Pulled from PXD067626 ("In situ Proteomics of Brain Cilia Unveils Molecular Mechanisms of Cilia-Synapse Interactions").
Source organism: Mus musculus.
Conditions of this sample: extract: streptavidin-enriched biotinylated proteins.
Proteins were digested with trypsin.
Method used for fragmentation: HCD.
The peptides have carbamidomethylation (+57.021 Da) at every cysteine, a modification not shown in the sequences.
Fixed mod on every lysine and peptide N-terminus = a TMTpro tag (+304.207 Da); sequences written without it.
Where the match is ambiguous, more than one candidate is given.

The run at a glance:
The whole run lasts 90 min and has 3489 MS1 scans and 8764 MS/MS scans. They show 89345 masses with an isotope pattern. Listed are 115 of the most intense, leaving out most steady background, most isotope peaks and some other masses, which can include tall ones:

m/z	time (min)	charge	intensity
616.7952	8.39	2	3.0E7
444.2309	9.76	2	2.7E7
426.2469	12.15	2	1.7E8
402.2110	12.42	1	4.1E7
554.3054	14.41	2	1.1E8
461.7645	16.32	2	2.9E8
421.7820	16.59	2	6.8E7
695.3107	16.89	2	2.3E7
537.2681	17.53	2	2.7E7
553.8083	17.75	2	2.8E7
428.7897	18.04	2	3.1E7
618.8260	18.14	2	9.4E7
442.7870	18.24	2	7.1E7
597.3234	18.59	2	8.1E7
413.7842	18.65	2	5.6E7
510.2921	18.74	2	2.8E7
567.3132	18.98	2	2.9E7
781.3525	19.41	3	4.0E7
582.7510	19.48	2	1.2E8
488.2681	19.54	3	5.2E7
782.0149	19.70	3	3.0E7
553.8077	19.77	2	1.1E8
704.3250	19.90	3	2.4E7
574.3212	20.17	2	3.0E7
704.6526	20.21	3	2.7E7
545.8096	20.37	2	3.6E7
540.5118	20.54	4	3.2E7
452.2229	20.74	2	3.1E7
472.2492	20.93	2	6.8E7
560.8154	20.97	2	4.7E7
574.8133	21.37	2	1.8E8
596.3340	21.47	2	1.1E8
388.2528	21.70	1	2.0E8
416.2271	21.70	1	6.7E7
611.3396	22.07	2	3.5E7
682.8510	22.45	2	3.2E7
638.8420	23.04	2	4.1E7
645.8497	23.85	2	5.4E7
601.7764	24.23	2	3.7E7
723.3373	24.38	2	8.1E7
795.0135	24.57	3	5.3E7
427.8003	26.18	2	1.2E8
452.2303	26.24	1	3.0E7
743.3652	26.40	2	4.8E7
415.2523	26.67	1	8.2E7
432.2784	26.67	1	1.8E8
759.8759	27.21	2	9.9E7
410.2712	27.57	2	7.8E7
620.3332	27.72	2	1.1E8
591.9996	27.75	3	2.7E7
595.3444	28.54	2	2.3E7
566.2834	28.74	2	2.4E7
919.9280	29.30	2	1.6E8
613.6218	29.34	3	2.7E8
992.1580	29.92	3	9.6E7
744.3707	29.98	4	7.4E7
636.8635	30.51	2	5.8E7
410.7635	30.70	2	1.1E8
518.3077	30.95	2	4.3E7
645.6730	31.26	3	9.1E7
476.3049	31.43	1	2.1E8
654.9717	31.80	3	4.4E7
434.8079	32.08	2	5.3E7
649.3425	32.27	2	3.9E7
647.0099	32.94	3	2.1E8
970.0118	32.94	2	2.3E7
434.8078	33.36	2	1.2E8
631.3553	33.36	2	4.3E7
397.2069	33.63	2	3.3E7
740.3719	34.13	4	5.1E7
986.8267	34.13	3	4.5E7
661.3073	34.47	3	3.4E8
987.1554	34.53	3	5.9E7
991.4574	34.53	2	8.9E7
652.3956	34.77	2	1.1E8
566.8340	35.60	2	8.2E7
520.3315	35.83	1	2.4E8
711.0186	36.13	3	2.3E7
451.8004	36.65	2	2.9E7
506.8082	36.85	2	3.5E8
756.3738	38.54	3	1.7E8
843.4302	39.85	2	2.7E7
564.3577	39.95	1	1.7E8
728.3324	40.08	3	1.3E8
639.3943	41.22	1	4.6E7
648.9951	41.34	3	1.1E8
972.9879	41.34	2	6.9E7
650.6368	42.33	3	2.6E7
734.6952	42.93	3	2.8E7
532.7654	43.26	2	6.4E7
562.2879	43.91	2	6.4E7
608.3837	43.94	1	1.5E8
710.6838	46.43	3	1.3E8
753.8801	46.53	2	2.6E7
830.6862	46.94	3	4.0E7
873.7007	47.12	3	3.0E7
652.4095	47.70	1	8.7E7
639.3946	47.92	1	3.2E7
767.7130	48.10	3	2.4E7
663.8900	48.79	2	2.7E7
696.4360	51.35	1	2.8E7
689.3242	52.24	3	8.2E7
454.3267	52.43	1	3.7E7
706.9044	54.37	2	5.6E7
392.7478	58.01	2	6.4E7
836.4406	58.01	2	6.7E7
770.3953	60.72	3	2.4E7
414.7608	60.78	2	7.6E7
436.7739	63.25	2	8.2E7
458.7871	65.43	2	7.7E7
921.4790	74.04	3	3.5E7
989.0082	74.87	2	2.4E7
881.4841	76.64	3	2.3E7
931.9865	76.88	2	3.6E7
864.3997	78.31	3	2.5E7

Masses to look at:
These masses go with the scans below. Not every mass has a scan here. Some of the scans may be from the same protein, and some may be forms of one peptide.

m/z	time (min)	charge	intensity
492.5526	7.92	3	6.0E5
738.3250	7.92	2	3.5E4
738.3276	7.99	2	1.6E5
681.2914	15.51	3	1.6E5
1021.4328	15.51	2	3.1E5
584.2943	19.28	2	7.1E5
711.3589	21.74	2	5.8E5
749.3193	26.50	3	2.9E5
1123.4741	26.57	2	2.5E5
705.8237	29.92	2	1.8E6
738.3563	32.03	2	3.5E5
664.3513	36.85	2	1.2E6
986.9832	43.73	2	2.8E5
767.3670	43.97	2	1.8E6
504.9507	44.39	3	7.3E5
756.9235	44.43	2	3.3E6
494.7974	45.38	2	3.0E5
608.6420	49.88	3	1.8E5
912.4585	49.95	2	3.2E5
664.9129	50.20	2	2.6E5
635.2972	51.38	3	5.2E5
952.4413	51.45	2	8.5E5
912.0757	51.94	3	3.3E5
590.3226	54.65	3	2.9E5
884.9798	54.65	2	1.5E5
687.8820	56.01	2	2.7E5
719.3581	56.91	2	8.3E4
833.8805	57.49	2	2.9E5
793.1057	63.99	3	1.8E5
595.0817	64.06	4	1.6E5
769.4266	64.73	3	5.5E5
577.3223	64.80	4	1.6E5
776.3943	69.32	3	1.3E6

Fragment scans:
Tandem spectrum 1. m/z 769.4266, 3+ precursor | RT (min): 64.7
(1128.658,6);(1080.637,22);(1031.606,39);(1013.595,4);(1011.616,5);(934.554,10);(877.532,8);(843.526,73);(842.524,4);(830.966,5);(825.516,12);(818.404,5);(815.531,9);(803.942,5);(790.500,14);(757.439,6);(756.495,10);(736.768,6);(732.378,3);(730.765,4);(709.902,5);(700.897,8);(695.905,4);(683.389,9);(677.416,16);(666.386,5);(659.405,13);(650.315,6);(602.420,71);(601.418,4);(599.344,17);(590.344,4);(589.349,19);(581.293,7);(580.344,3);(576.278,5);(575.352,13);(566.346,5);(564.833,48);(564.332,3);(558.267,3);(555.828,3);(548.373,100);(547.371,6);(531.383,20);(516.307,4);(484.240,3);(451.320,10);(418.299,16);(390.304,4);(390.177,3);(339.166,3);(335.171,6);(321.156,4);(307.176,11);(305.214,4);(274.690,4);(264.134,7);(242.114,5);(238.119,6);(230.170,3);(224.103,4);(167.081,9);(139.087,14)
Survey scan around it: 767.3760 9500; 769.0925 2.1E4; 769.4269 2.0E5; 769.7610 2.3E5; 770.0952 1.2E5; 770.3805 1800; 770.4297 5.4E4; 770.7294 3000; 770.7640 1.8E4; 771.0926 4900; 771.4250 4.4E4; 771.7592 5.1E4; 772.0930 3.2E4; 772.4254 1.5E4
Peak annotations: 451.320 [y1 +K], 548.373 [y2 +P], 274.690 [y2++], 677.416 [y3 +E], 790.500 [y4 +L], 877.532 [y5 +S], 934.554 [y6 +G], 1031.606 [y7 +P], 516.307 [y7++], 1128.658 [y8 +P], 564.833 [y8++], 732.378 [y11++ +PAS[+79.9663]], 418.299 [b1 +I], 531.383 [b2 +L], 602.420 [b3 +A], 756.495 [b5 +PG], 843.526 [b6 +S], 1011.616 [b8 +PA], 659.405 [y3-H2O], 1013.595 [y7-H2O], 555.828 [y8-H2O++], 599.344 [y9-H3PO4++], 683.389 [y11-H3PO4++], 803.942 [y14-H3PO4++], 825.516 [b6-H2O], 1080.637 [b9-H3PO4], 390.304 [a1], 815.531 [a6], 736.768 [precursor-H3PO4+++], 224.103 [PGS-H2O internal], 242.114 [PGS internal], 339.166 [PGSP internal], 484.240 [PGSLE internal], 581.293 [PPGSLE internal], 305.214 [whole tag]
Possible peptides:
* ILAPGSPAS[+79.9663]PPGSLEPK	almost certain
From: Bromodomain-containing protein 2 (Brd2, Q7JJ13)

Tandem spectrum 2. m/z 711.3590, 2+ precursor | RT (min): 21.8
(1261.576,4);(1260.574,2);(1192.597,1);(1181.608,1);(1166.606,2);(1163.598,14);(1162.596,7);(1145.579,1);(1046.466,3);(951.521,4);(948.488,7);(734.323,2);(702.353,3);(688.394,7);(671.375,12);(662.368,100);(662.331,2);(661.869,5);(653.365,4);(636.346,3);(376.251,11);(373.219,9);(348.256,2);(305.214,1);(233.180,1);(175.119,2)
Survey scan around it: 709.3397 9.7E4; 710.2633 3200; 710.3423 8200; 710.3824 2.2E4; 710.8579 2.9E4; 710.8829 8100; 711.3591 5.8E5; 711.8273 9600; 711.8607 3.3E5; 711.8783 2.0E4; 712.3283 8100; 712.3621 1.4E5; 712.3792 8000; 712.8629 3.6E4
Peak annotations: 175.119 [y1 +R], 373.219 [y3 +PT], 734.323 [y6 +PPS[+79.9663]], 1046.466 [y9 +PSQ], 376.251 [b1 +A], 688.394 [b4 +PSQ], 636.346 [y6-H3PO4], 948.488 [y9-H3PO4], 951.521 [b7-H3PO4], 348.256 [a1], 662.368 [precursor-H3PO4++], 702.353 [precursor-H2O++], 305.214 [whole tag]
Possible peptides:
* APSQPPS[+79.9663]PTR	more likely than not
From: Gem-associated protein 5 (Gemin5, E9PUU4), if the peptide is right

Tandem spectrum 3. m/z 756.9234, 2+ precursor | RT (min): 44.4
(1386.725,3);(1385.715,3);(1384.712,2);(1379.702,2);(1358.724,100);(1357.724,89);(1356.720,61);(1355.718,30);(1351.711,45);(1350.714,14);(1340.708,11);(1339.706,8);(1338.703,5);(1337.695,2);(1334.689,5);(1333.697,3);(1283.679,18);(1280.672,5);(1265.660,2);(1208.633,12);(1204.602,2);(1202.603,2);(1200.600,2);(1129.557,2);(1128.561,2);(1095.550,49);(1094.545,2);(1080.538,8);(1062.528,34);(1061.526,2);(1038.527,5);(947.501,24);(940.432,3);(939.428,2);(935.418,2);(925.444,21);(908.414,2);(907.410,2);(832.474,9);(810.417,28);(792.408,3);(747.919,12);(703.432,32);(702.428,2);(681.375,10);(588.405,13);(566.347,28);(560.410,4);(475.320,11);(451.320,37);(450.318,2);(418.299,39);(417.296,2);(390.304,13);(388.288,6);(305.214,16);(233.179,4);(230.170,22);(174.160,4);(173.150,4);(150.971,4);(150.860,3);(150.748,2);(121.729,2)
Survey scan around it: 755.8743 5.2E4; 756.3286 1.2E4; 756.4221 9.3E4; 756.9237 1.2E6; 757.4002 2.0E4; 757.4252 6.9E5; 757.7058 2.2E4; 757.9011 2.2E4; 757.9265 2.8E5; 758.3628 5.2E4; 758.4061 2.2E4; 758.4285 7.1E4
Peak annotations: 451.320 [y1 +K], 566.347 [y2 +D], 681.375 [y3 +D], 810.417 [y4 +E], 925.444 [y5 +D], 1038.527 [y6 +I], 1095.550 [y7 +G], 418.299 [b1 +I], 475.320 [b2 +G], 588.405 [b3 +I], 703.432 [b4 +D], 832.474 [b5 +E], 947.501 [b6 +D], 1062.528 [b7 +D], 792.408 [y4-H2O], 908.414 [y5-NH3], 390.304 [a1], 560.410 [a3], 747.919 [precursor-H2O++], 305.214 [whole tag]
Possible peptides:
* IGIDEDDK	almost certain
From: Bromodomain-containing protein 2 (Brd2, Q7JJ13)

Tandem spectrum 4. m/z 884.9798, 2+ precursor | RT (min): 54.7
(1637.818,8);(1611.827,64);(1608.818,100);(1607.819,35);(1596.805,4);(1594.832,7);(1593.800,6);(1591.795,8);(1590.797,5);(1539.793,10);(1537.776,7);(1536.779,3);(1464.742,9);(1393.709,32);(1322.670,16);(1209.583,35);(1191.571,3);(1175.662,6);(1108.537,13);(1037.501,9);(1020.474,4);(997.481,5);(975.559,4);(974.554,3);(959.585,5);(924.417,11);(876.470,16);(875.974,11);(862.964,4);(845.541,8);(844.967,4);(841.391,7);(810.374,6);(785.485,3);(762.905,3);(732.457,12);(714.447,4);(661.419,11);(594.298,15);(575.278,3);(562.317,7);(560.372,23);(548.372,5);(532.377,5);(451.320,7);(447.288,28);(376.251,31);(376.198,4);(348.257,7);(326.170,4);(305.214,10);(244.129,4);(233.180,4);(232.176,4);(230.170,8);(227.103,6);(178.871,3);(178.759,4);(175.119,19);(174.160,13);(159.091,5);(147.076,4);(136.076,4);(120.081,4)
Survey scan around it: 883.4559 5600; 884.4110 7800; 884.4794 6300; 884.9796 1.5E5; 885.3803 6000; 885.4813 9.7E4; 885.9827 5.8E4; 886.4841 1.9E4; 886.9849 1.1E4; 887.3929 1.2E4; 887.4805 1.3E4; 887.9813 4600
Peak annotations: 175.119 [y1 +R], 594.298 [y5], 810.374 [y7 +SE], 924.417 [y8 +N], 1037.501 [y9 +L], 1108.537 [y10 +A], 1209.583 [y11 +T], 1322.670 [y12 +I], 1393.709 [y13 +A], 376.251 [b1 +A], 447.288 [b2 +A], 560.372 [b3 +I], 661.419 [b4 +T], 732.457 [b5 +A], 845.541 [b6 +L], 959.585 [b7 +N], 1175.662 [b9 +SE], 1594.832 [b13], 376.198 [y3-NH3], 1020.474 [y9-NH3], 1191.571 [y11-H2O], 714.447 [b5-H2O], 348.257 [a1], 532.377 [a3], 875.974 [precursor-H2O++], 876.470 [precursor-NH3++], 120.081 [imm(F)], 305.214 [whole tag]
Possible peptides:
* AAITALNSESNFAR	almost certain
From: Citrate synthase, mitochondrial (Cs, Q9CZU6)

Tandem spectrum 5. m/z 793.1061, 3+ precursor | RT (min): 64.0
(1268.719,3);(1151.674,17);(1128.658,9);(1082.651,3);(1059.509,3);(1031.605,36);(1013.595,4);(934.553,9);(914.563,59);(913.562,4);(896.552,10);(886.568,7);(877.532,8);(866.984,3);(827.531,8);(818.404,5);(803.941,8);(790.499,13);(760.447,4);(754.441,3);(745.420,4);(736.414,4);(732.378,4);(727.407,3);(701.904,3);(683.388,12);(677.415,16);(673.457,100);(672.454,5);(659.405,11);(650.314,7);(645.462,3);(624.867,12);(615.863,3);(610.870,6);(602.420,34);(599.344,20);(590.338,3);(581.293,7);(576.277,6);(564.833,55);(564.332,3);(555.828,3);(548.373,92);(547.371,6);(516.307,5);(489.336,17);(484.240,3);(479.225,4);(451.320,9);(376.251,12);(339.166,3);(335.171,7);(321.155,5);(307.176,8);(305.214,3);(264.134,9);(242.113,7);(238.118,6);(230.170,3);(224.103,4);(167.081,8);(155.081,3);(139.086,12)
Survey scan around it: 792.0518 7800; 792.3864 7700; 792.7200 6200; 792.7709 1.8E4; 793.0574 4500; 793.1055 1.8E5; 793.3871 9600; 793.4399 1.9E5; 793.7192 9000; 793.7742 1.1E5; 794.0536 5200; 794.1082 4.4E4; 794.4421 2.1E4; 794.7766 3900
Relative to scan 1, this peptide measures about 71.04 Da heavier. Recurring here: that scan's y4, y5, y6, y7, y7++, y8, y8++ and y11++. Moved by the same mass: that scan's b1 to 489.336 (b2 here), b2 to 602.420 (b3 here), b3 to 673.457 (b4 here), b5 to 827.531 (b6 here), b6 to 914.563 (b7 here).
Peak annotations: 451.320 [y1 +K], 548.373 [y2 +P], 677.415 [y3 +E], 790.499 [y4 +L], 877.532 [y5 +S], 934.553 [y6 +G], 1031.605 [y7 +P], 516.307 [y7++], 1128.658 [y8 +P], 564.833 [y8++], 732.378 [y11++ +PAS[+79.9663]], 376.251 [b1 +A], 489.336 [b2 +I], 602.420 [b3 +L], 673.457 [b4 +A], 827.531 [b6 +PG], 914.563 [b7 +S], 1082.651 [b9 +PA], 659.405 [y3-H2O], 1013.595 [y7-H2O], 555.828 [y8-H2O++], 599.344 [y9-H3PO4++], 1268.719 [y10-H3PO4], 683.388 [y11-H3PO4++], 803.941 [y14-H3PO4++], 896.552 [b7-H2O], 1151.674 [b10-H3PO4], 645.462 [a4], 886.568 [a7], 760.447 [precursor-H3PO4+++], 155.081 [PG internal], 224.103 [PGS-H2O internal], 242.113 [PGS internal], 339.166 [PGSP internal], 484.240 [PGSLE internal], 581.293 [PPGSLE internal], 305.214 [whole tag]
Possible peptides:
* AILAPGSPAS[+79.9663]PPGSLEPK	almost certain
From: Bromodomain-containing protein 2 (Brd2, Q7JJ13)

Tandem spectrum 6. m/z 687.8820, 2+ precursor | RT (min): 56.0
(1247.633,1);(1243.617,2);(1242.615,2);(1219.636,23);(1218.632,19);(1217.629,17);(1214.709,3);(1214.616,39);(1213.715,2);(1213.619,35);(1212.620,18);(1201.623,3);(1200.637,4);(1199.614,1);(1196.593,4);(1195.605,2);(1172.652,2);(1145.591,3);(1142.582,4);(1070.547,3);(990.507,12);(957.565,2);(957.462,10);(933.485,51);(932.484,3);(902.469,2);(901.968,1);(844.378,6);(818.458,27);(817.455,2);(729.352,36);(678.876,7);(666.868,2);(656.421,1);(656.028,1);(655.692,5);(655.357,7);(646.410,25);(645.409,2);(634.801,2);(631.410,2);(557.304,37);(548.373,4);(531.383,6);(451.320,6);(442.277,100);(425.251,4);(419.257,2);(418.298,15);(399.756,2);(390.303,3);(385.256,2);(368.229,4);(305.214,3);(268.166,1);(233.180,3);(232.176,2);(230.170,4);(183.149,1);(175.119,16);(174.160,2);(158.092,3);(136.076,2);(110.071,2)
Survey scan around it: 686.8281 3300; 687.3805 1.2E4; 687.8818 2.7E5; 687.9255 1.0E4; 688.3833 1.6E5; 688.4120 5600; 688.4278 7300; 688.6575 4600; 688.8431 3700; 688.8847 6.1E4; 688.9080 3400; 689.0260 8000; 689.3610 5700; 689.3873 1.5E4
Peak annotations: 175.119 [y1 +R], 385.256 [y3 +PL], 442.277 [y4 +G], 557.304 [y5 +D], 729.352 [y7 +GD], 844.378 [y8 +D], 957.462 [y9 +L], 418.298 [b1 +L], 531.383 [b2 +L], 646.410 [b3 +D], 818.458 [b5 +GD], 933.485 [b6 +D], 990.507 [b7 +G], 1200.637 [b9 +PL], 158.092 [y1-NH3], 368.229 [y3-NH3], 425.251 [y4-NH3], 390.303 [a1], 1172.652 [a9], 678.876 [precursor-H2O++], 268.166 [GPL internal], 305.214 [whole tag]
Possible peptides:
* LLDGDDGPLR	almost certain
From: Copine-6 (Cpne6, Q9Z140)

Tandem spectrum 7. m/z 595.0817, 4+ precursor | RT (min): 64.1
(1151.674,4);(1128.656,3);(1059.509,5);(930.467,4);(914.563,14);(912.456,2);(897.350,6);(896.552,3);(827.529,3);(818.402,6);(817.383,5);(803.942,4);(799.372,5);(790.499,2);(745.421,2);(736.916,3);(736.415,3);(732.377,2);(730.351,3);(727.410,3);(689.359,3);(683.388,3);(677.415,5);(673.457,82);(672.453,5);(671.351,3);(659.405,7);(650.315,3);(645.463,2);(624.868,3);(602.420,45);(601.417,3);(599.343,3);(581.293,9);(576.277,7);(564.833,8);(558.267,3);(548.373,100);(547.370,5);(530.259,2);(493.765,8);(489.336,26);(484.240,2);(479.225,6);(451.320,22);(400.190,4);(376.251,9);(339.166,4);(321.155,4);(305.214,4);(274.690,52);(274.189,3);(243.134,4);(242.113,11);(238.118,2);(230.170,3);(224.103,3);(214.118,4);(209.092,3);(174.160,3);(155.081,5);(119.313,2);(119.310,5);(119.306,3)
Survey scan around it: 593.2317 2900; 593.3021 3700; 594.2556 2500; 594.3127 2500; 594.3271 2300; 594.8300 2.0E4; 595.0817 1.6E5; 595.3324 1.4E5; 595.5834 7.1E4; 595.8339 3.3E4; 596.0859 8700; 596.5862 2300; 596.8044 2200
The same neutral mass as scan 5, at another charge and at about the same time. The peaks in common include scan 5's b7, y1, y2, y3, y4, y8, y8++ and y11++.
Peak annotations: 451.320 [y1 +K], 548.373 [y2 +P], 274.690 [y2++], 677.415 [y3 +E], 790.499 [y4 +L], 1128.656 [y8], 564.833 [y8++], 732.377 [y11++ +PAS[+79.9663]], 376.251 [b1 +A], 489.336 [b2 +I], 602.420 [b3 +L], 673.457 [b4 +A], 827.529 [b6 +PG], 914.563 [b7 +S], 659.405 [y3-H2O], 599.343 [y9-H3PO4++], 683.388 [y11-H3PO4++], 803.942 [y14-H3PO4++], 896.552 [b7-H2O], 1151.674 [b10-H3PO4], 645.463 [a4], 155.081 [PG internal], 224.103 [PGS-H2O internal], 242.113 [PGS internal], 243.134 [LE internal], 339.166 [PGSP internal], 484.240 [PGSLE internal], 581.293 [PPGSLE internal], 305.214 [whole tag]
Possible peptides:
* AILAPGSPAS[+79.9663]PPGSLEPK	almost certain
From: Bromodomain-containing protein 2 (Brd2, Q7JJ13)

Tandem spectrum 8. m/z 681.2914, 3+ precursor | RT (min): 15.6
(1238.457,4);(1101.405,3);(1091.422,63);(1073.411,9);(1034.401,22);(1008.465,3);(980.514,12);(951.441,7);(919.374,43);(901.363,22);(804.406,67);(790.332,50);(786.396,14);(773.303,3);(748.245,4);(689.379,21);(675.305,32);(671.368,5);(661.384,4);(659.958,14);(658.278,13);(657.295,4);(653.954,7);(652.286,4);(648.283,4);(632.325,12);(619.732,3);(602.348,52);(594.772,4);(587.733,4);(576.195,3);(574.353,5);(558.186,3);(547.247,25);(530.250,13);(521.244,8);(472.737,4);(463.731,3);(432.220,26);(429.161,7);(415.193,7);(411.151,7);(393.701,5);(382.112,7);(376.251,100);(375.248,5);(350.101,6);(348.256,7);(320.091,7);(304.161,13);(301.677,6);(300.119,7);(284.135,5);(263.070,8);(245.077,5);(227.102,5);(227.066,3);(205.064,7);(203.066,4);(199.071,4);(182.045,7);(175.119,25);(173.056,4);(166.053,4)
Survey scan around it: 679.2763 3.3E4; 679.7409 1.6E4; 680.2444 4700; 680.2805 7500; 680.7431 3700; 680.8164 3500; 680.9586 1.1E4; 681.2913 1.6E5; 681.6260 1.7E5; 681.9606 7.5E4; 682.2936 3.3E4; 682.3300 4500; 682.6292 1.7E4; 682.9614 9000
Peak annotations: 175.119 [y1 +R], 304.161 [y2 +E], 432.220 [y3 +Q], 547.247 [y4 +D], 675.305 [y5 +Q], 790.332 [y6 +D], 919.374 [y7 +E], 1034.401 [y8 +D], 1091.422 [y9 +G], 1238.457 [y10 +M[+15.9949]], 619.732 [y10++], 376.251 [b1 +A], 602.348 [b3 +PE], 689.379 [b4 +S], 804.406 [b5 +D], 951.441 [b6 +M[+15.9949]], 1008.465 [b7 +G], 415.193 [y3-NH3], 657.295 [y5-H2O], 658.278 [y5-NH3], 773.303 [y6-NH3], 901.363 [y7-H2O], 1073.411 [y9-H2O], 587.733 [y10-CH4SO++], 671.368 [b4-H2O], 786.396 [b5-H2O], 348.256 [a1], 574.353 [a3], 661.384 [a4], 659.958 [precursor-CH4SO+++], 173.056 [GD internal], 203.066 [SD internal], 205.064 [M[+15.9949]G internal], 227.066 [DE-H2O internal], 227.102 [PE internal], 245.077 [DE internal], 263.070 [DM[+15.9949] internal], 320.091 [DM[+15.9949]G internal], 350.101 [SDM[+15.9949] internal], 429.161 [PESD internal], 576.195 [PESDM[+15.9949] internal]
Possible peptides:
* APESDM[+15.9949]GDEDQDQER	almost certain
From: Band 4.1-like protein 1 (Epb41l1, Q9Z2H5)

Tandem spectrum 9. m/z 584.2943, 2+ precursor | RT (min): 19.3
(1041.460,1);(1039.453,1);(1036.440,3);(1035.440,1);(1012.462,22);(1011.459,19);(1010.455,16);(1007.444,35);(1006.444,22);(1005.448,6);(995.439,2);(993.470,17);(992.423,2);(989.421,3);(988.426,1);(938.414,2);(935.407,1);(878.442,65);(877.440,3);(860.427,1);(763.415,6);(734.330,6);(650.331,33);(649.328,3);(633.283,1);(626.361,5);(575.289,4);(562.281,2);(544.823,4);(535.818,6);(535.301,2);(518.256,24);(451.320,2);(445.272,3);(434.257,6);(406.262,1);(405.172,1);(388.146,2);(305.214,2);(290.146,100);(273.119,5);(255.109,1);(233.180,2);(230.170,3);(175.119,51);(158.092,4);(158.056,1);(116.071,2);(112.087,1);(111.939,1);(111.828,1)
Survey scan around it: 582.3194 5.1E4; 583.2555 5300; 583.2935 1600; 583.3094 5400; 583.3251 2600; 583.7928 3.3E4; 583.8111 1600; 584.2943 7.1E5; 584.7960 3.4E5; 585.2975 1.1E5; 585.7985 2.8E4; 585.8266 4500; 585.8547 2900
Peak annotations: 175.119 [y1 +R], 290.146 [y2 +D], 405.172 [y3 +D], 518.256 [y4 +I], 633.283 [y5 +D], 734.330 [y6 +T], 434.257 [b1 +E], 535.301 [b2 +T], 650.331 [b3 +D], 763.415 [b4 +I], 878.442 [b5 +D], 993.470 [b6 +D], 158.092 [y1-NH3], 273.119 [y2-NH3], 388.146 [y3-NH3], 860.427 [b5-H2O], 406.262 [a1], 575.289 [precursor-H2O++], 112.087 [imm(R-NH3)], 305.214 [whole tag]
Possible peptides:
* ETDIDDR	almost certain
From: Phosphatidate cytidylyltransferase 1 (Cds1, P98191)

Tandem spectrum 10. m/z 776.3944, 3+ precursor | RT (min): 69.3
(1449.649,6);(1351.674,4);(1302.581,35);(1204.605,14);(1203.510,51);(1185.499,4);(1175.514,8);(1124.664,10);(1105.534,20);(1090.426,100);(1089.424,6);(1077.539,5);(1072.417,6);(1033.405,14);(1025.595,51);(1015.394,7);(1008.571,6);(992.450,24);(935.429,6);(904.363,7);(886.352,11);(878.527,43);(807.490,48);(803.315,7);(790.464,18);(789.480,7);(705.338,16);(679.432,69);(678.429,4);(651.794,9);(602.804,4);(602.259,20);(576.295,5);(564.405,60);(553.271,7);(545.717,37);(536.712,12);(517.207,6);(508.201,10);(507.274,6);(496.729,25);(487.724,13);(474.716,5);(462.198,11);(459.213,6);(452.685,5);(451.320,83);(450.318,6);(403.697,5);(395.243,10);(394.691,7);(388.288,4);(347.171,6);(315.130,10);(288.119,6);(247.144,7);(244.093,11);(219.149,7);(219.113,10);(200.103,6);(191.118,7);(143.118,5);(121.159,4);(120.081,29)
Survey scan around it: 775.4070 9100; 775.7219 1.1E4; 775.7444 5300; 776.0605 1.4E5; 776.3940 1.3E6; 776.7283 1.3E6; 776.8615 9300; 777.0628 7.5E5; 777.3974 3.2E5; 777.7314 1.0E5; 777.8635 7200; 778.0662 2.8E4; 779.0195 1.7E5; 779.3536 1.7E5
Peak annotations: 451.320 [y1 +K], 564.405 [y2 +L], 679.432 [y3 +D], 807.490 [y4 +Q], 878.527 [y5 +A], 1025.595 [y6 +F], 1124.664 [y7 +V], 507.274 [b2 +SD], 803.315 [b4 +S[+79.9663]E], 904.363 [b5 +T], 1033.405 [b6 +E], 1090.426 [b7 +G], 1203.510 [b8 +L], 1302.581 [b9 +V], 1449.649 [b10 +F], 789.480 [y4-H2O], 790.464 [y4-NH3], 395.243 [y4-H2O++], 1008.571 [y6-NH3], 576.295 [b3-H3PO4], 705.338 [b4-H3PO4], 886.352 [b5-H2O], 935.429 [b6-H3PO4], 1015.394 [b6-H2O], 992.450 [b7-H3PO4], 1072.417 [b7-H2O], 1105.534 [b8-H3PO4], 1185.499 [b8-H2O], 1204.605 [b9-H3PO4], 1351.674 [b10-H3PO4], 1175.514 [a8], 191.118 [FA-CO internal], 200.103 [AQ internal], 219.113 [FA internal], 219.149 [VF-CO internal], 244.093 [QD internal], 247.144 [VF internal], 288.119 [TEG internal], 315.130 [AQD internal], 347.171 [FAQ internal], 462.198 [FAQD internal], 120.081 [imm(F)]
Possible peptides:
* SDS[+79.9663]ETEGLVFAQDLK	highly likely
* S[+79.9663]DSETEGLVFAQDLK	less likely
Positional isomers that this scan does not fully resolve.
From: Band 4.1-like protein 1 (Epb41l1, Q9Z2H5)

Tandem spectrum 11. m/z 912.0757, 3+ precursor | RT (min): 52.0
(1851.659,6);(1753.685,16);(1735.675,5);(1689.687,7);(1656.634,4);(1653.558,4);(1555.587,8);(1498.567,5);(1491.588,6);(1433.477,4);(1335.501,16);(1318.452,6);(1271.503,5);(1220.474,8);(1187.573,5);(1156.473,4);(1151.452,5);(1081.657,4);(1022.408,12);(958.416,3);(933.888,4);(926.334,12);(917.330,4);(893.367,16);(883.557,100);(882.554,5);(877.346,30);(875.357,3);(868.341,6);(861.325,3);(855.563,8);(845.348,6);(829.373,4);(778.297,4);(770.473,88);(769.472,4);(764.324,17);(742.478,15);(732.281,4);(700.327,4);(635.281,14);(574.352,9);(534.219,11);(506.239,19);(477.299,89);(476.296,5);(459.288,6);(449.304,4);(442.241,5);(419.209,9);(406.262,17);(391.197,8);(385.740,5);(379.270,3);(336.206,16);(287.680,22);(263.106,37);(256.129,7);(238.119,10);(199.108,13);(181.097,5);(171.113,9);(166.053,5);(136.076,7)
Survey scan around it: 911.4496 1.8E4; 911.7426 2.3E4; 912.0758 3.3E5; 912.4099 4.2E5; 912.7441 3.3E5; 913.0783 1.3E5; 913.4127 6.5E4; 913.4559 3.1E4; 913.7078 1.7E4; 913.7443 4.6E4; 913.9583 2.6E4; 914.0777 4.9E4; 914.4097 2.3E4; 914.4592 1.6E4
Peak annotations: 166.053 [y1 +M[+15.9949]], 263.106 [y2 +P], 419.209 [y3 +R], 506.239 [y4 +S], 635.281 [y5 +E], 764.324 [y6 +E], 893.367 [y7 +E], 1022.408 [y8 +E], 1151.452 [y9 +E], 1318.452 [y10 +S[+79.9663]], 1433.477 [y11 +D], 1653.558 [y13 +GY], 1851.659 [y15 +PT], 926.334 [y15++], 406.262 [b1 +T], 477.299 [b2 +A], 574.352 [b3 +P], 770.473 [b5 +PV], 883.557 [b6 +L], 1081.657 [b8 +PT], 199.108 [y2-CH4SO], 442.241 [y4-CH4SO], 700.327 [y6-CH4SO], 829.373 [y7-CH4SO], 875.357 [y7-H2O], 958.416 [y8-CH4SO], 1220.474 [y10-H3PO4], 1335.501 [y11-H3PO4], 1498.567 [y12-H3PO4], 1555.587 [y13-H3PO4], 778.297 [y13-H3PO4++], 1656.634 [y14-H3PO4], 1753.685 [y15-H3PO4], 877.346 [y15-H3PO4++], 917.330 [y15-H2O++], 933.888 [y16-H3PO4++], 1156.473 [y20-NH3++], 459.288 [b2-H2O], 1187.573 [b19-H3PO4++], 449.304 [a2], 742.478 [a5], 855.563 [a6], 238.119 [PTG-H2O internal], 256.129 [PTG internal], 534.219 [PTGYD internal], 136.076 [imm(Y)]
Possible peptides:
* TAPPVLPTGYDS[+79.9663]EEEEESRPM[+15.9949]	almost certain
From: Bromodomain-containing protein 2 (Brd2, Q7JJ13)

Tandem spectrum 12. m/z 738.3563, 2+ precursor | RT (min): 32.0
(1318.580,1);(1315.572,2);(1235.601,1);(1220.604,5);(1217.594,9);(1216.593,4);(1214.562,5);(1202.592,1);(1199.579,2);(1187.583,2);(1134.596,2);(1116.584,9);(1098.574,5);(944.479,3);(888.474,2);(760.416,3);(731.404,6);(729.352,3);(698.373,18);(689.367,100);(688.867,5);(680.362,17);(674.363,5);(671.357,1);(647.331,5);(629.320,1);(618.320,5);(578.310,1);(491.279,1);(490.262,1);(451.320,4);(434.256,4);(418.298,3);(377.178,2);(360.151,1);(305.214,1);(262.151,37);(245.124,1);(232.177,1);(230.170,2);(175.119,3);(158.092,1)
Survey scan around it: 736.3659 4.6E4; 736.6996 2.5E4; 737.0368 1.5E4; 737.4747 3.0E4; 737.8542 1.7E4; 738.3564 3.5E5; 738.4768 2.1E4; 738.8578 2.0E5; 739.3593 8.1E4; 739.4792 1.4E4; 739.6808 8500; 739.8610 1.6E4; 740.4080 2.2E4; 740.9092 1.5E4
Peak annotations: 175.119 [y1 +R], 262.151 [y2 +S], 377.178 [y3 +D], 490.262 [y4 +I], 618.320 [y6 +GA], 731.404 [y7 +I], 434.256 [b1 +E], 491.279 [b2 +G], 578.310 [b3 +S], 1214.562 [b9], 158.092 [y1-NH3], 245.124 [y2-NH3], 360.151 [y3-NH3], 944.479 [y10-H3PO4], 647.331 [b4-H3PO4], 760.416 [b5-H3PO4], 888.474 [b7-H3PO4], 1116.584 [b9-H3PO4], 689.367 [precursor-H3PO4++], 729.352 [precursor-H2O++], 305.214 [whole tag]
Possible peptides:
* EGSS[+79.9663]IGAIDSR	almost certain
From: Citrate synthase, mitochondrial (Cs, Q9CZU6)

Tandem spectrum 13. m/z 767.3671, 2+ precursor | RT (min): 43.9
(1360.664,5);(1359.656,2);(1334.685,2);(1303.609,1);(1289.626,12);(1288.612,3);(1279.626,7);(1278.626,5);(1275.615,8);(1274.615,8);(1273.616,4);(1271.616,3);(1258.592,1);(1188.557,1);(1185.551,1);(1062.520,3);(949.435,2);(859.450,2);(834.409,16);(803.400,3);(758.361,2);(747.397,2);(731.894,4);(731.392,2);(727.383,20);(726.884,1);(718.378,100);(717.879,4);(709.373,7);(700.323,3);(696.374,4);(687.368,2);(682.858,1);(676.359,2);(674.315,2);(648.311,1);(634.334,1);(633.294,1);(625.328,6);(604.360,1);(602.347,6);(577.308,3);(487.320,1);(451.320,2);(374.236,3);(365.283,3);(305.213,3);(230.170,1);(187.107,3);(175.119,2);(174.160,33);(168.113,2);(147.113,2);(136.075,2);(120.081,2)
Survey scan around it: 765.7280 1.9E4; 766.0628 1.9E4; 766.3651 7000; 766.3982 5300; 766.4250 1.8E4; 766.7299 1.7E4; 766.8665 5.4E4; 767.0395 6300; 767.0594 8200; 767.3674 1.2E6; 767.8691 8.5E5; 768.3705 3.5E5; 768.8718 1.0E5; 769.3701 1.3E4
Peak annotations: 187.107 [y2 +PA], 577.308 [y5 +FSR], 834.409 [y8 +GAE], 949.435 [y9 +D], 1062.520 [y10 +L], 700.323 [b3 +S[+79.9663]LD], 674.315 [b9++], 487.320 [b2-H3PO4], 602.347 [b3-H3PO4], 859.450 [b6-H3PO4], 625.328 [b9-H3PO4++], 718.378 [precursor-H3PO4++], 758.361 [precursor-H2O++], 120.081 [imm(F)], 305.213 [whole tag]
Possible peptides:
* S[+79.9663]LDGAEFSRPA	almost certain
From: Band 4.1-like protein 1 (Epb41l1, Q9Z2H5)

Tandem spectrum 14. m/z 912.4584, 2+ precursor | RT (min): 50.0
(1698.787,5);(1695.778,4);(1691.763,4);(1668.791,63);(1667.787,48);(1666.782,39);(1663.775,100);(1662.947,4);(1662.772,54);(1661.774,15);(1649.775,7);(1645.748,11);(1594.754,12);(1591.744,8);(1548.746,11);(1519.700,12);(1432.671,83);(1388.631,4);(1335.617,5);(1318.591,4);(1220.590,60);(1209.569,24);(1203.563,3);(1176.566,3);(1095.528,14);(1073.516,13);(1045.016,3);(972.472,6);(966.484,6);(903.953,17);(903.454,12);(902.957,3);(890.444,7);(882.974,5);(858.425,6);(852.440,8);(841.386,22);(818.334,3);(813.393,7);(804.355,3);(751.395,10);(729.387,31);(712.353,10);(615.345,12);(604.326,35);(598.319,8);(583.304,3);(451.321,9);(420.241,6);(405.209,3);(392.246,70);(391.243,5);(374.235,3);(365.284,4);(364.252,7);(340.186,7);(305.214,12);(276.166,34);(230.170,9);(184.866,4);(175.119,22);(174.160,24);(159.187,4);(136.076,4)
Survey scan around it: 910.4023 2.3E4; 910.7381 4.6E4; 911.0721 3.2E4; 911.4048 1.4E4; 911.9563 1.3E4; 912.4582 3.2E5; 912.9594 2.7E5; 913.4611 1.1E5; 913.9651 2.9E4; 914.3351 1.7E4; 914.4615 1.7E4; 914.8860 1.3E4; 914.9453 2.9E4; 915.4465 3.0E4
Peak annotations: 175.119 [y1 +R], 276.166 [y2 +T], 405.209 [y3 +E], 615.345 [y5 +PL], 729.387 [y6 +N], 858.425 [y7 +E], 972.472 [y8 +N], 1073.516 [y9 +T], 1220.590 [y10 +F], 1335.617 [y11 +D], 1432.671 [y12 +P], 392.246 [b1 +S], 604.326 [b3 +PD], 751.395 [b4 +F], 852.440 [b5 +T], 966.484 [b6 +N], 1095.528 [b7 +E], 1209.569 [b8 +N], 1548.746 [b11 +PLE], 598.319 [y5-NH3], 1203.563 [y10-NH3], 1318.591 [y11-NH3], 364.252 [a1], 903.454 [precursor-H2O++], 340.186 [PLE internal], 305.214 [whole tag], 903.953 [precursor-H2O++ M+1]
Possible peptides:
* SPDFTNENPLETR	almost certain
From: Sodium/potassium-transporting ATPase subunit alpha-1 (Atp1a1, Q8VDN2)

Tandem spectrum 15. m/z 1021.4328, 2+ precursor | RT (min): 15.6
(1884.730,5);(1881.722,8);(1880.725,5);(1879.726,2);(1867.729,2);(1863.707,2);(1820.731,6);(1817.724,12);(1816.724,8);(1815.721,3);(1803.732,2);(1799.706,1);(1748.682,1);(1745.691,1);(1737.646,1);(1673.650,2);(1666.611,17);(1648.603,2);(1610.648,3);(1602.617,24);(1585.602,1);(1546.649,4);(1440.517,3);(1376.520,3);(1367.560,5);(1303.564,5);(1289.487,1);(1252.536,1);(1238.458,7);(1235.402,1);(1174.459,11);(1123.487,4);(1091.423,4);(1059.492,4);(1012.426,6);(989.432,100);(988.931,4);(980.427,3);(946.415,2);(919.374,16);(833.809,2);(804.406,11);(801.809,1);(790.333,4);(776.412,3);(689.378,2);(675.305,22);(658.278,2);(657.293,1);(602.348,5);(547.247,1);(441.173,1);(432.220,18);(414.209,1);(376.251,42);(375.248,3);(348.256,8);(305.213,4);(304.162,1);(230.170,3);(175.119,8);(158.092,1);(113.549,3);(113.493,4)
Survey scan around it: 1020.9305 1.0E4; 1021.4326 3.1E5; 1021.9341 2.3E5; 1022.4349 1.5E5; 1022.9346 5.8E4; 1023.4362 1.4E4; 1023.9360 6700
Same neutral mass as scan 8, at another charge and at about the same time. Shared peaks include scan 8's y2, y3, y4, y5, y6, y7, y9 and y10.
Peak annotations: 175.119 [y1 +R], 304.162 [y2 +E], 432.220 [y3 +Q], 547.247 [y4 +D], 675.305 [y5 +Q], 790.333 [y6 +D], 919.374 [y7 +E], 1091.423 [y9 +GD], 1238.458 [y10 +M[+15.9949]], 1440.517 [y12 +SD], 1666.611 [y14 +PE], 833.809 [y14++], 376.251 [b1 +A], 602.348 [b3 +PE], 689.378 [b4 +S], 804.406 [b5 +D], 1123.487 [b8 +M[+15.9949]GD], 1252.536 [b9 +E], 1367.560 [b10 +D], 1610.648 [b12 +QD], 1867.729 [b14 +QE], 158.092 [y1-NH3], 414.209 [y3-H2O], 657.293 [y5-H2O], 658.278 [y5-NH3], 1174.459 [y10-CH4SO], 1289.487 [y11-CH4SO], 1376.520 [y12-CH4SO], 1602.617 [y14-CH4SO], 1648.603 [y14-H2O], 801.809 [y14-CH4SO++], 1059.492 [b8-CH4SO], 1303.564 [b10-CH4SO], 1546.649 [b12-CH4SO], 348.256 [a1], 776.412 [a5], 989.432 [precursor-CH4SO++], 1012.426 [precursor-H2O++], 305.213 [whole tag]
Possible peptides:
* APESDM[+15.9949]GDEDQDQER	almost certain
From: Band 4.1-like protein 1 (Epb41l1, Q9Z2H5)

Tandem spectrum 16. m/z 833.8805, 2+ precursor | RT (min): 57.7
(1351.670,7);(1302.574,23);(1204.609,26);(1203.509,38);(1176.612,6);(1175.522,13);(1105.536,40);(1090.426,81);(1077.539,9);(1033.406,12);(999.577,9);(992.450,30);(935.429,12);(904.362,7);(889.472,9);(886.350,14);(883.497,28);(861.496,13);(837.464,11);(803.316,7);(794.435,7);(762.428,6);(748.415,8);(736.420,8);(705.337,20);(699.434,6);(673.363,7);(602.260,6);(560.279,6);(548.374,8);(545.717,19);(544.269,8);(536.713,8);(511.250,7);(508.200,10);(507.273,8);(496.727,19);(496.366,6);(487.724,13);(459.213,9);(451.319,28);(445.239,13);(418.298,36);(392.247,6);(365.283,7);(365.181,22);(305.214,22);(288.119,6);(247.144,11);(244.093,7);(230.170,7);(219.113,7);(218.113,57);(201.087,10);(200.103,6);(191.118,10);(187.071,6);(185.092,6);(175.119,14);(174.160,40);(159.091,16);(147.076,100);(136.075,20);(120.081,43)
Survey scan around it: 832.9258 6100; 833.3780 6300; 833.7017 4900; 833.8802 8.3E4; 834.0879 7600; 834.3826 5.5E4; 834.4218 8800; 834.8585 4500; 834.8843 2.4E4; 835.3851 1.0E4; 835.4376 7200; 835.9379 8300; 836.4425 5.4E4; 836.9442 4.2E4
Against scan 10, the neutral mass is about 660.41 Da lighter. Shared peaks include scan 10's b2, b4, b5, b6, b7, b8 and b9. Shifted by that mass: scan 10's y4 to 147.076 (y1 here), y5 to 218.113 (y2 here), y6 to 365.181 (y3 here).
Peak annotations: 147.076 [y1 +Q], 218.113 [y2 +A], 365.181 [y3 +F], 392.247 [b1 +S], 507.273 [b2 +D], 803.316 [b4 +S[+79.9663]E], 904.362 [b5 +T], 1033.406 [b6 +E], 1090.426 [b7 +G], 1203.509 [b8 +L], 1302.574 [b9 +V], 200.103 [y2-H2O], 201.087 [y2-NH3], 705.337 [b4-H3PO4], 886.350 [b5-H2O], 935.429 [b6-H3PO4], 992.450 [b7-H3PO4], 1105.536 [b8-H3PO4], 1204.609 [b9-H3PO4], 1351.670 [b10-H3PO4], 1175.522 [a8], 187.071 [EG internal], 191.118 [FA-CO internal], 219.113 [FA internal], 247.144 [VF internal], 288.119 [TEG internal], 120.081 [imm(F)], 305.214 [whole tag]
Possible peptides:
* SDS[+79.9663]ETEGLVFAQ	almost certain
From: Band 4.1-like protein 1 (Epb41l1, Q9Z2H5)

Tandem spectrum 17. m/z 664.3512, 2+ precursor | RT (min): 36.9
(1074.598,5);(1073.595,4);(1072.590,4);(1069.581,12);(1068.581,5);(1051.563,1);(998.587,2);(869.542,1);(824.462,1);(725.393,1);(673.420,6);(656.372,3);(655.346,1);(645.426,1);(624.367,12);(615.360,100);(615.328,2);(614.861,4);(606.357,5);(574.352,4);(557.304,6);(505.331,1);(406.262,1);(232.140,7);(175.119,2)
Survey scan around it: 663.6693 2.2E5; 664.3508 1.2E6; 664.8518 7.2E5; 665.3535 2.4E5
Peak annotations: 175.119 [y1 +R], 232.140 [y2 +G], 557.304 [y5 +PVE], 656.372 [y6 +V], 406.262 [b1 +T], 505.331 [b2 +V], 725.393 [y7-H3PO4], 824.462 [y8-H3PO4], 574.352 [b3-H3PO4], 673.420 [b4-H3PO4], 869.542 [b6-H3PO4], 998.587 [b7-H3PO4], 615.360 [precursor-H3PO4++], 655.346 [precursor-H2O++]
Possible peptides:
* TVS[+79.9663]VPVEGR	almost certain
From: Ras/Rap GTPase-activating protein SynGAP (Syngap1, F6SEU4)

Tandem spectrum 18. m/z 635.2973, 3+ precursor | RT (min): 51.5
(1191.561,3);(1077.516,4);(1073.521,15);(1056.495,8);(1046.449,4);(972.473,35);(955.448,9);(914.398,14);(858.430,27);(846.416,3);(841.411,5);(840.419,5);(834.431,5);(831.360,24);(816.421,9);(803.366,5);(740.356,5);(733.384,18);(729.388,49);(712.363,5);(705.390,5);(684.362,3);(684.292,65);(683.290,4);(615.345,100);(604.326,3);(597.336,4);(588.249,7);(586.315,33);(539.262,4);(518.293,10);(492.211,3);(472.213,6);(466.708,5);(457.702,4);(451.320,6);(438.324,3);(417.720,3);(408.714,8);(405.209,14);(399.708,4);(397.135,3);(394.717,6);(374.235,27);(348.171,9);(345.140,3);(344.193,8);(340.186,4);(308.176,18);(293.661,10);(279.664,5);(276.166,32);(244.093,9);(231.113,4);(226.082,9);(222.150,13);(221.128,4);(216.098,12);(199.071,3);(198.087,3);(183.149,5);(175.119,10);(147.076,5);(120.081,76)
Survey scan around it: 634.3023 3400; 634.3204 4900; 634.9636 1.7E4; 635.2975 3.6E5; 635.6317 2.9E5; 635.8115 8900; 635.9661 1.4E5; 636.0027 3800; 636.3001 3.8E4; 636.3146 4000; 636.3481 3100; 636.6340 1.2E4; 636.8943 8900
Relative to scan 14, the neutral mass is about 79.97 Da heavier. Recurring here: scan 14's y1, y2, y3, y5, y6, y7, y8 and y9. Shifted by that mass: scan 14's b1 to 472.213, b3 to 684.292, b4 to 831.360, b6 to 1046.449.
Peak annotations: 175.119 [y1 +R], 276.166 [y2 +T], 405.209 [y3 +E], 518.293 [y4 +L], 615.345 [y5 +P], 308.176 [y5++], 729.388 [y6 +N], 858.430 [y7 +E], 972.473 [y8 +N], 1073.521 [y9 +T], 472.213 [b1 +S[+79.9663]], 684.292 [b3 +PD], 831.360 [b4 +F], 1046.449 [b6 +TN], 597.336 [y5-H2O], 712.363 [y6-NH3], 840.419 [y7-H2O], 841.411 [y7-NH3], 955.448 [y8-NH3], 1056.495 [y9-NH3], 586.315 [b3-H3PO4], 733.384 [b4-H3PO4], 834.431 [b5-H3PO4], 914.398 [b5-H2O], 1077.516 [b7-H3PO4], 1191.561 [b8-H3PO4], 803.366 [a4], 198.087 [TN-H2O internal], 216.098 [TN internal], 226.082 [NE-H2O internal], 244.093 [NE internal], 340.186 [PLE internal], 345.140 [TNE internal], 492.211 [FTNE internal], 120.081 [imm(F)]
Possible peptides:
* S[+79.9663]PDFTNENPLETR	almost certain
From: Sodium/potassium-transporting ATPase subunit alpha-1 (Atp1a1, Q8VDN2)

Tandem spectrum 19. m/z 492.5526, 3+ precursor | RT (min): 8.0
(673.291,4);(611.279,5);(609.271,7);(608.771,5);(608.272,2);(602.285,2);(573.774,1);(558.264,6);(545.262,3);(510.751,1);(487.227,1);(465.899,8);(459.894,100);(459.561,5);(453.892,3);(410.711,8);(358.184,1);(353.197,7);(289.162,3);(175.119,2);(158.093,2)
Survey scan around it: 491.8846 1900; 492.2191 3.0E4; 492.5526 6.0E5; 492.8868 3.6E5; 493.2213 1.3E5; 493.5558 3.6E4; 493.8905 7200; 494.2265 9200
Peak annotations: 175.119 [y1 +R], 289.162 [y3 +GG], 353.197 [b3++ +RED], 410.711 [b4++ +D], 510.751 [b6++ +AE], 158.093 [y1-NH3], 358.184 [y4-H3PO4], 487.227 [y5-H3PO4], 558.264 [y6-H3PO4], 673.291 [y7-H3PO4], 545.262 [b7-H3PO4++], 573.774 [b8-H3PO4++], 602.285 [b9-H3PO4++], 459.894 [precursor-H3PO4+++]
Possible peptides:
* REDDAES[+79.9663]GGR	almost certain
From: Band 4.1-like protein 1 (Epb41l1, Q9Z2H5)

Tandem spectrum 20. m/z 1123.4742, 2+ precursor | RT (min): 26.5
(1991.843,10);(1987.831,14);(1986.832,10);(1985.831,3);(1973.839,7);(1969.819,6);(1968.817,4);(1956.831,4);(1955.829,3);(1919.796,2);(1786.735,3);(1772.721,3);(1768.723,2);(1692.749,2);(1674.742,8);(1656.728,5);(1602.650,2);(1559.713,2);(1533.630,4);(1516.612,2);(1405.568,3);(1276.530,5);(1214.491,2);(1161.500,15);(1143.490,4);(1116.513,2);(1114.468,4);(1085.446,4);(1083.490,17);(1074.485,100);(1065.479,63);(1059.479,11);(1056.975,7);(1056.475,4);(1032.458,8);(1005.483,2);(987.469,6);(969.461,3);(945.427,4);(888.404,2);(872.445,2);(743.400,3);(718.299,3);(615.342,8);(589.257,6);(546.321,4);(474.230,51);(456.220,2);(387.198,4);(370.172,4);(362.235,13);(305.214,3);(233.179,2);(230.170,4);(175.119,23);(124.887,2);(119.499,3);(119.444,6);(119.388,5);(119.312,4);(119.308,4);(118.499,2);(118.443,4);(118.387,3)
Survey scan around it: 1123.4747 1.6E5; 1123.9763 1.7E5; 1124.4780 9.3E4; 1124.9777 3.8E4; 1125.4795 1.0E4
Peak annotations: 175.119 [y1 +R], 387.198 [y3 +PD], 474.230 [y4 +S], 589.257 [y5 +D], 718.299 [y6 +E], 888.404 [y8 +GL], 945.427 [y9 +G], 1032.458 [y10 +S], 1161.500 [y11 +E], 1276.530 [y12 +D], 1405.568 [y13 +E], 1533.630 [y14 +Q], 362.235 [b1 +G], 546.321 [b3 +PS], 1085.446 [b7], 1214.491 [b8 +E], 1772.721 [b14], 370.172 [y3-NH3], 456.220 [y4-H2O], 1143.490 [y11-H2O], 1516.612 [y14-NH3], 1602.650 [y15-H3PO4], 1786.735 [y17-H3PO4], 615.342 [b4-H3PO4], 743.400 [b5-H3PO4], 872.445 [b6-H3PO4], 987.469 [b7-H3PO4], 1116.513 [b8-H3PO4], 1559.713 [b13-H3PO4], 1674.742 [b14-H3PO4], 1973.839 [b17-H3PO4], 1074.485 [precursor-H3PO4++], 1114.468 [precursor-H2O++], 305.214 [whole tag]
Possible peptides:
* GPSS[+79.9663]QEDESGGLEDSPDR	almost certain
From: Band 4.1-like protein 1 (Epb41l1, Q9Z2H5)

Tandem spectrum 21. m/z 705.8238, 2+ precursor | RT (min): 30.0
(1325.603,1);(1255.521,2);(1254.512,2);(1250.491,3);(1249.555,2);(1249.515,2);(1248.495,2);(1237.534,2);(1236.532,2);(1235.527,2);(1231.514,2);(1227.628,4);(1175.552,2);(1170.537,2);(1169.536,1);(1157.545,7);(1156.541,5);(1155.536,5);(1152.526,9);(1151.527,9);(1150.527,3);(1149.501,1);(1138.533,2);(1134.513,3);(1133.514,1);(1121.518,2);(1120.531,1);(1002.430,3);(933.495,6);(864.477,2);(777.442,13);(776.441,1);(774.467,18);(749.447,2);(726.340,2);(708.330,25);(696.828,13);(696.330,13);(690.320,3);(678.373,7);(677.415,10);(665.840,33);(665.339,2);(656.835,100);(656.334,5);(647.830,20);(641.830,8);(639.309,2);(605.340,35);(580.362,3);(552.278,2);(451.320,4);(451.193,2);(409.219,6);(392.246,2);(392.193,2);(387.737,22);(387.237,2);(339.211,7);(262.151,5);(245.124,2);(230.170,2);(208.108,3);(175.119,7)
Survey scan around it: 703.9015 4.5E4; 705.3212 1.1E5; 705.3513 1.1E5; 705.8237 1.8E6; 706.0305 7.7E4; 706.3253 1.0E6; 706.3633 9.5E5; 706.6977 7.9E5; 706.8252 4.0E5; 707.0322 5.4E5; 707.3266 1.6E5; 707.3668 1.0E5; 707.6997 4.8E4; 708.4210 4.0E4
Peak annotations: 175.119 [y1 +R], 262.151 [y2 +S], 409.219 [y3 +F], 605.340 [y5 +PV], 392.246 [b1 +S], 552.278 [b2 +C], 639.309 [b3 +S], 1002.430 [b6 +S[+79.9663]PV], 1149.501 [b7 +F], 1236.532 [b8 +S], 245.124 [y2-NH3], 392.193 [y3-NH3], 708.330 [b4-H3PO4], 656.835 [precursor-H3PO4++], 1237.534 [b8 M+1]
Possible peptides:
* SCSS[+79.9663]PVFSR	almost certain
From: Copine-6 (Cpne6, Q9Z140)

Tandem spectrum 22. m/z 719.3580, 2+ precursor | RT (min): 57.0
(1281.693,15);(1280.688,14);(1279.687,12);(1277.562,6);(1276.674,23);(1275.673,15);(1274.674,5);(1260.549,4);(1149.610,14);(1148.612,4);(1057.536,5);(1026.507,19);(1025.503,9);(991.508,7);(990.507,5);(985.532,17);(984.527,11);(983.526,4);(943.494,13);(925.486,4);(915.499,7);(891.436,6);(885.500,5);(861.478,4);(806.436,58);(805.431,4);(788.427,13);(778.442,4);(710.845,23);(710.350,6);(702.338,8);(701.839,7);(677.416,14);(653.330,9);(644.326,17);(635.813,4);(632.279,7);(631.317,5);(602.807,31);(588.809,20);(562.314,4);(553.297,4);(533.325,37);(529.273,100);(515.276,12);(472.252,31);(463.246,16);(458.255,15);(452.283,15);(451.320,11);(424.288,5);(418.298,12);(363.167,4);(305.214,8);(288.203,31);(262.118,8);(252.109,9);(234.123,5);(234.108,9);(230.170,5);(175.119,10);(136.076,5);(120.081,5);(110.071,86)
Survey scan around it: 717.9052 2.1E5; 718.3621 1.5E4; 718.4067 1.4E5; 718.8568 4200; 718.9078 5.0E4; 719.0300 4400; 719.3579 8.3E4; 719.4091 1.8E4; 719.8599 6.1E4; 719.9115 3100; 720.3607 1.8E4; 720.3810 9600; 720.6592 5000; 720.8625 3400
Peak annotations: 234.108 [y2 +TN], 632.279 [y5 +HNF], 418.298 [b1 +L], 533.325 [b2 +D], 806.436 [b4 +WS], 943.494 [b5 +H], 472.252 [b5++], 1057.536 [b6 +N], 529.273 [b6++], 602.807 [b7++ +F], 653.330 [b8++ +T], 363.167 [y3-H2O], 788.427 [b4-H2O], 925.486 [b5-H2O], 463.246 [b5-H2O++], 644.326 [b8-H2O++], 778.442 [a4], 915.499 [a5], 710.350 [precursor-H2O++], 710.845 [precursor-NH3++], 234.123 [NF-CO internal], 252.109 [HN internal], 262.118 [NF internal], 110.071 [imm(H)], 120.081 [imm(F)], 305.214 [whole tag]
Possible peptides:
* LDWSHNFTN	almost certain
From: Citrate synthase, mitochondrial (Cs, Q9CZU6)

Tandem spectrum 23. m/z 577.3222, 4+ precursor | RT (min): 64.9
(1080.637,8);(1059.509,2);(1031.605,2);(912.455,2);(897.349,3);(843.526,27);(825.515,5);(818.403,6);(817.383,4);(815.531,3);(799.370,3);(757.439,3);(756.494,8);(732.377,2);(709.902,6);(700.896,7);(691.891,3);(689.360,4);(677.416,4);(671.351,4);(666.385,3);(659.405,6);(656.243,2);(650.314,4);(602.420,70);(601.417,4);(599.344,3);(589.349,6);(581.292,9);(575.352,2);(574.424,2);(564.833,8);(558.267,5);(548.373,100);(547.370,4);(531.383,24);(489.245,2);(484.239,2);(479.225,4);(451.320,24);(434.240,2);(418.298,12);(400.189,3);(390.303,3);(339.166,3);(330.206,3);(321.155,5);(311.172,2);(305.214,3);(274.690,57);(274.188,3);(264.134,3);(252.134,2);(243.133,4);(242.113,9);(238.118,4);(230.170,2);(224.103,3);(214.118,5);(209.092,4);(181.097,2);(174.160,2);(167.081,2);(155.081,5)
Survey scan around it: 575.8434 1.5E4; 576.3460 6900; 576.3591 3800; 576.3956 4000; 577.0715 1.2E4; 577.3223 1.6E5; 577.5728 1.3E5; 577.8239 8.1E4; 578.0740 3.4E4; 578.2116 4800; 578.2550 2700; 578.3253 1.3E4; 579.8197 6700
Same neutral mass as scan 1, at another charge and at about the same time. The peaks in common include scan 1's b6, y1, y2, y2++, y3, y7, y8++ and y11++.
Peak annotations: 451.320 [y1 +K], 548.373 [y2 +P], 274.690 [y2++], 677.416 [y3 +E], 1031.605 [y7], 564.833 [y8++ +P], 732.377 [y11++ +PAS[+79.9663]], 418.298 [b1 +I], 531.383 [b2 +L], 602.420 [b3 +A], 756.494 [b5 +PG], 843.526 [b6 +S], 659.405 [y3-H2O], 330.206 [y3-H2O++], 599.344 [y9-H3PO4++], 825.515 [b6-H2O], 1080.637 [b9-H3PO4], 390.303 [a1], 574.424 [a3], 815.531 [a6], 155.081 [PG internal], 224.103 [PGS-H2O internal], 242.113 [PGS internal], 243.133 [LE internal], 252.134 [PPG internal], 339.166 [PGSP internal], 484.239 [PGSLE internal], 581.292 [PPGSLE internal], 305.214 [whole tag]
Possible peptides:
* ILAPGSPAS[+79.9663]PPGSLEPK	almost certain
From: Bromodomain-containing protein 2 (Brd2, Q7JJ13)

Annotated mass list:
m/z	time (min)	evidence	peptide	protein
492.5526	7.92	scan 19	REDDAES[+79.9663]GGR	Epb41l1
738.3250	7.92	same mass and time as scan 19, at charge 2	REDDAES[+79.9663]GGR	Epb41l1
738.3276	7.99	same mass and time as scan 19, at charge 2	REDDAES[+79.9663]GGR	Epb41l1
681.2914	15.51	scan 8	APESDM[+15.9949]GDEDQDQER	Epb41l1
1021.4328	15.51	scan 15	APESDM[+15.9949]GDEDQDQER	Epb41l1
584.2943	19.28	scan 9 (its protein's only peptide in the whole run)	ETDIDDR	Cds1 (rests on one peptide)
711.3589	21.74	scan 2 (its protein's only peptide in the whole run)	APSQPPS[+79.9663]PTR (uncertain)	Gemin5, if the peptide is right (rests on one peptide)
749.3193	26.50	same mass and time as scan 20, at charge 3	GPSS[+79.9663]QEDESGGLEDSPDR	Epb41l1
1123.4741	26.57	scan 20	GPSS[+79.9663]QEDESGGLEDSPDR	Epb41l1
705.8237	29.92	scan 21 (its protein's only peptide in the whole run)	SCSS[+79.9663]PVFSR	Cpne6 (rests on one peptide)
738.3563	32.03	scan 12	EGSS[+79.9663]IGAIDSR	Cs
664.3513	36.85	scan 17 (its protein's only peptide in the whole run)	TVS[+79.9663]VPVEGR	Syngap1 (rests on one peptide)
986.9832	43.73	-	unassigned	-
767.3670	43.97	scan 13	S[+79.9663]LDGAEFSRPA	Epb41l1
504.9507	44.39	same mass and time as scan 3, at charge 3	IGIDEDDK	Brd2
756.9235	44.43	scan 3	IGIDEDDK	Brd2
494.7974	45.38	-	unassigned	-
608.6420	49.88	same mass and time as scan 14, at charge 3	SPDFTNENPLETR	Atp1a1
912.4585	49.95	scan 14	SPDFTNENPLETR	Atp1a1
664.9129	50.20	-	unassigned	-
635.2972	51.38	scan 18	S[+79.9663]PDFTNENPLETR	Atp1a1
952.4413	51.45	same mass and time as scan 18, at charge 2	S[+79.9663]PDFTNENPLETR	Atp1a1
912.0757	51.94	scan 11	TAPPVLPTGYDS[+79.9663]EEEEESRPM[+15.9949]	Brd2
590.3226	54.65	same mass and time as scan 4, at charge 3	AAITALNSESNFAR	Cs
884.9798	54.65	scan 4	AAITALNSESNFAR	Cs
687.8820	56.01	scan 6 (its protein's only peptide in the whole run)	LLDGDDGPLR	Cpne6 (rests on one peptide)
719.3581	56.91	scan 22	LDWSHNFTN	Cs
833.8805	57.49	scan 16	SDS[+79.9663]ETEGLVFAQ	Epb41l1
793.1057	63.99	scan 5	AILAPGSPAS[+79.9663]PPGSLEPK	Brd2
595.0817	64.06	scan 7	AILAPGSPAS[+79.9663]PPGSLEPK	Brd2
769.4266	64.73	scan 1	ILAPGSPAS[+79.9663]PPGSLEPK	Brd2
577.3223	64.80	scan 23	ILAPGSPAS[+79.9663]PPGSLEPK	Brd2
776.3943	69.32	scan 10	SDS[+79.9663]ETEGLVFAQDLK (site uncertain)	Epb41l1

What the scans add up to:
- Scans 1, 3, 5, 7, 11 and 23: 4 peptides of Bromodomain-containing protein 2 (Brd2, Q7JJ13). These scans cover residues 291-308, 565-572 and 620-640 of its 798 residues.
- Scans 4, 12 and 22: 3 peptides of Citrate synthase, mitochondrial (Cs, Q9CZU6). These scans cover residues 170-183 and 223-242 of its 464 residues.
- Scans 6 and 21: 2 peptides of Copine-6 (Cpne6, Q9Z140). These scans cover residues 65-73 and 481-490 of its 557 residues.
- Scans 8, 10, 13, 15, 16, 19 and 20: 6 peptides of Band 4.1-like protein 1 (Epb41l1, Q9Z2H5). These scans cover residues 430-440, 455-464, 575-589 and 648-680 of its 879 residues.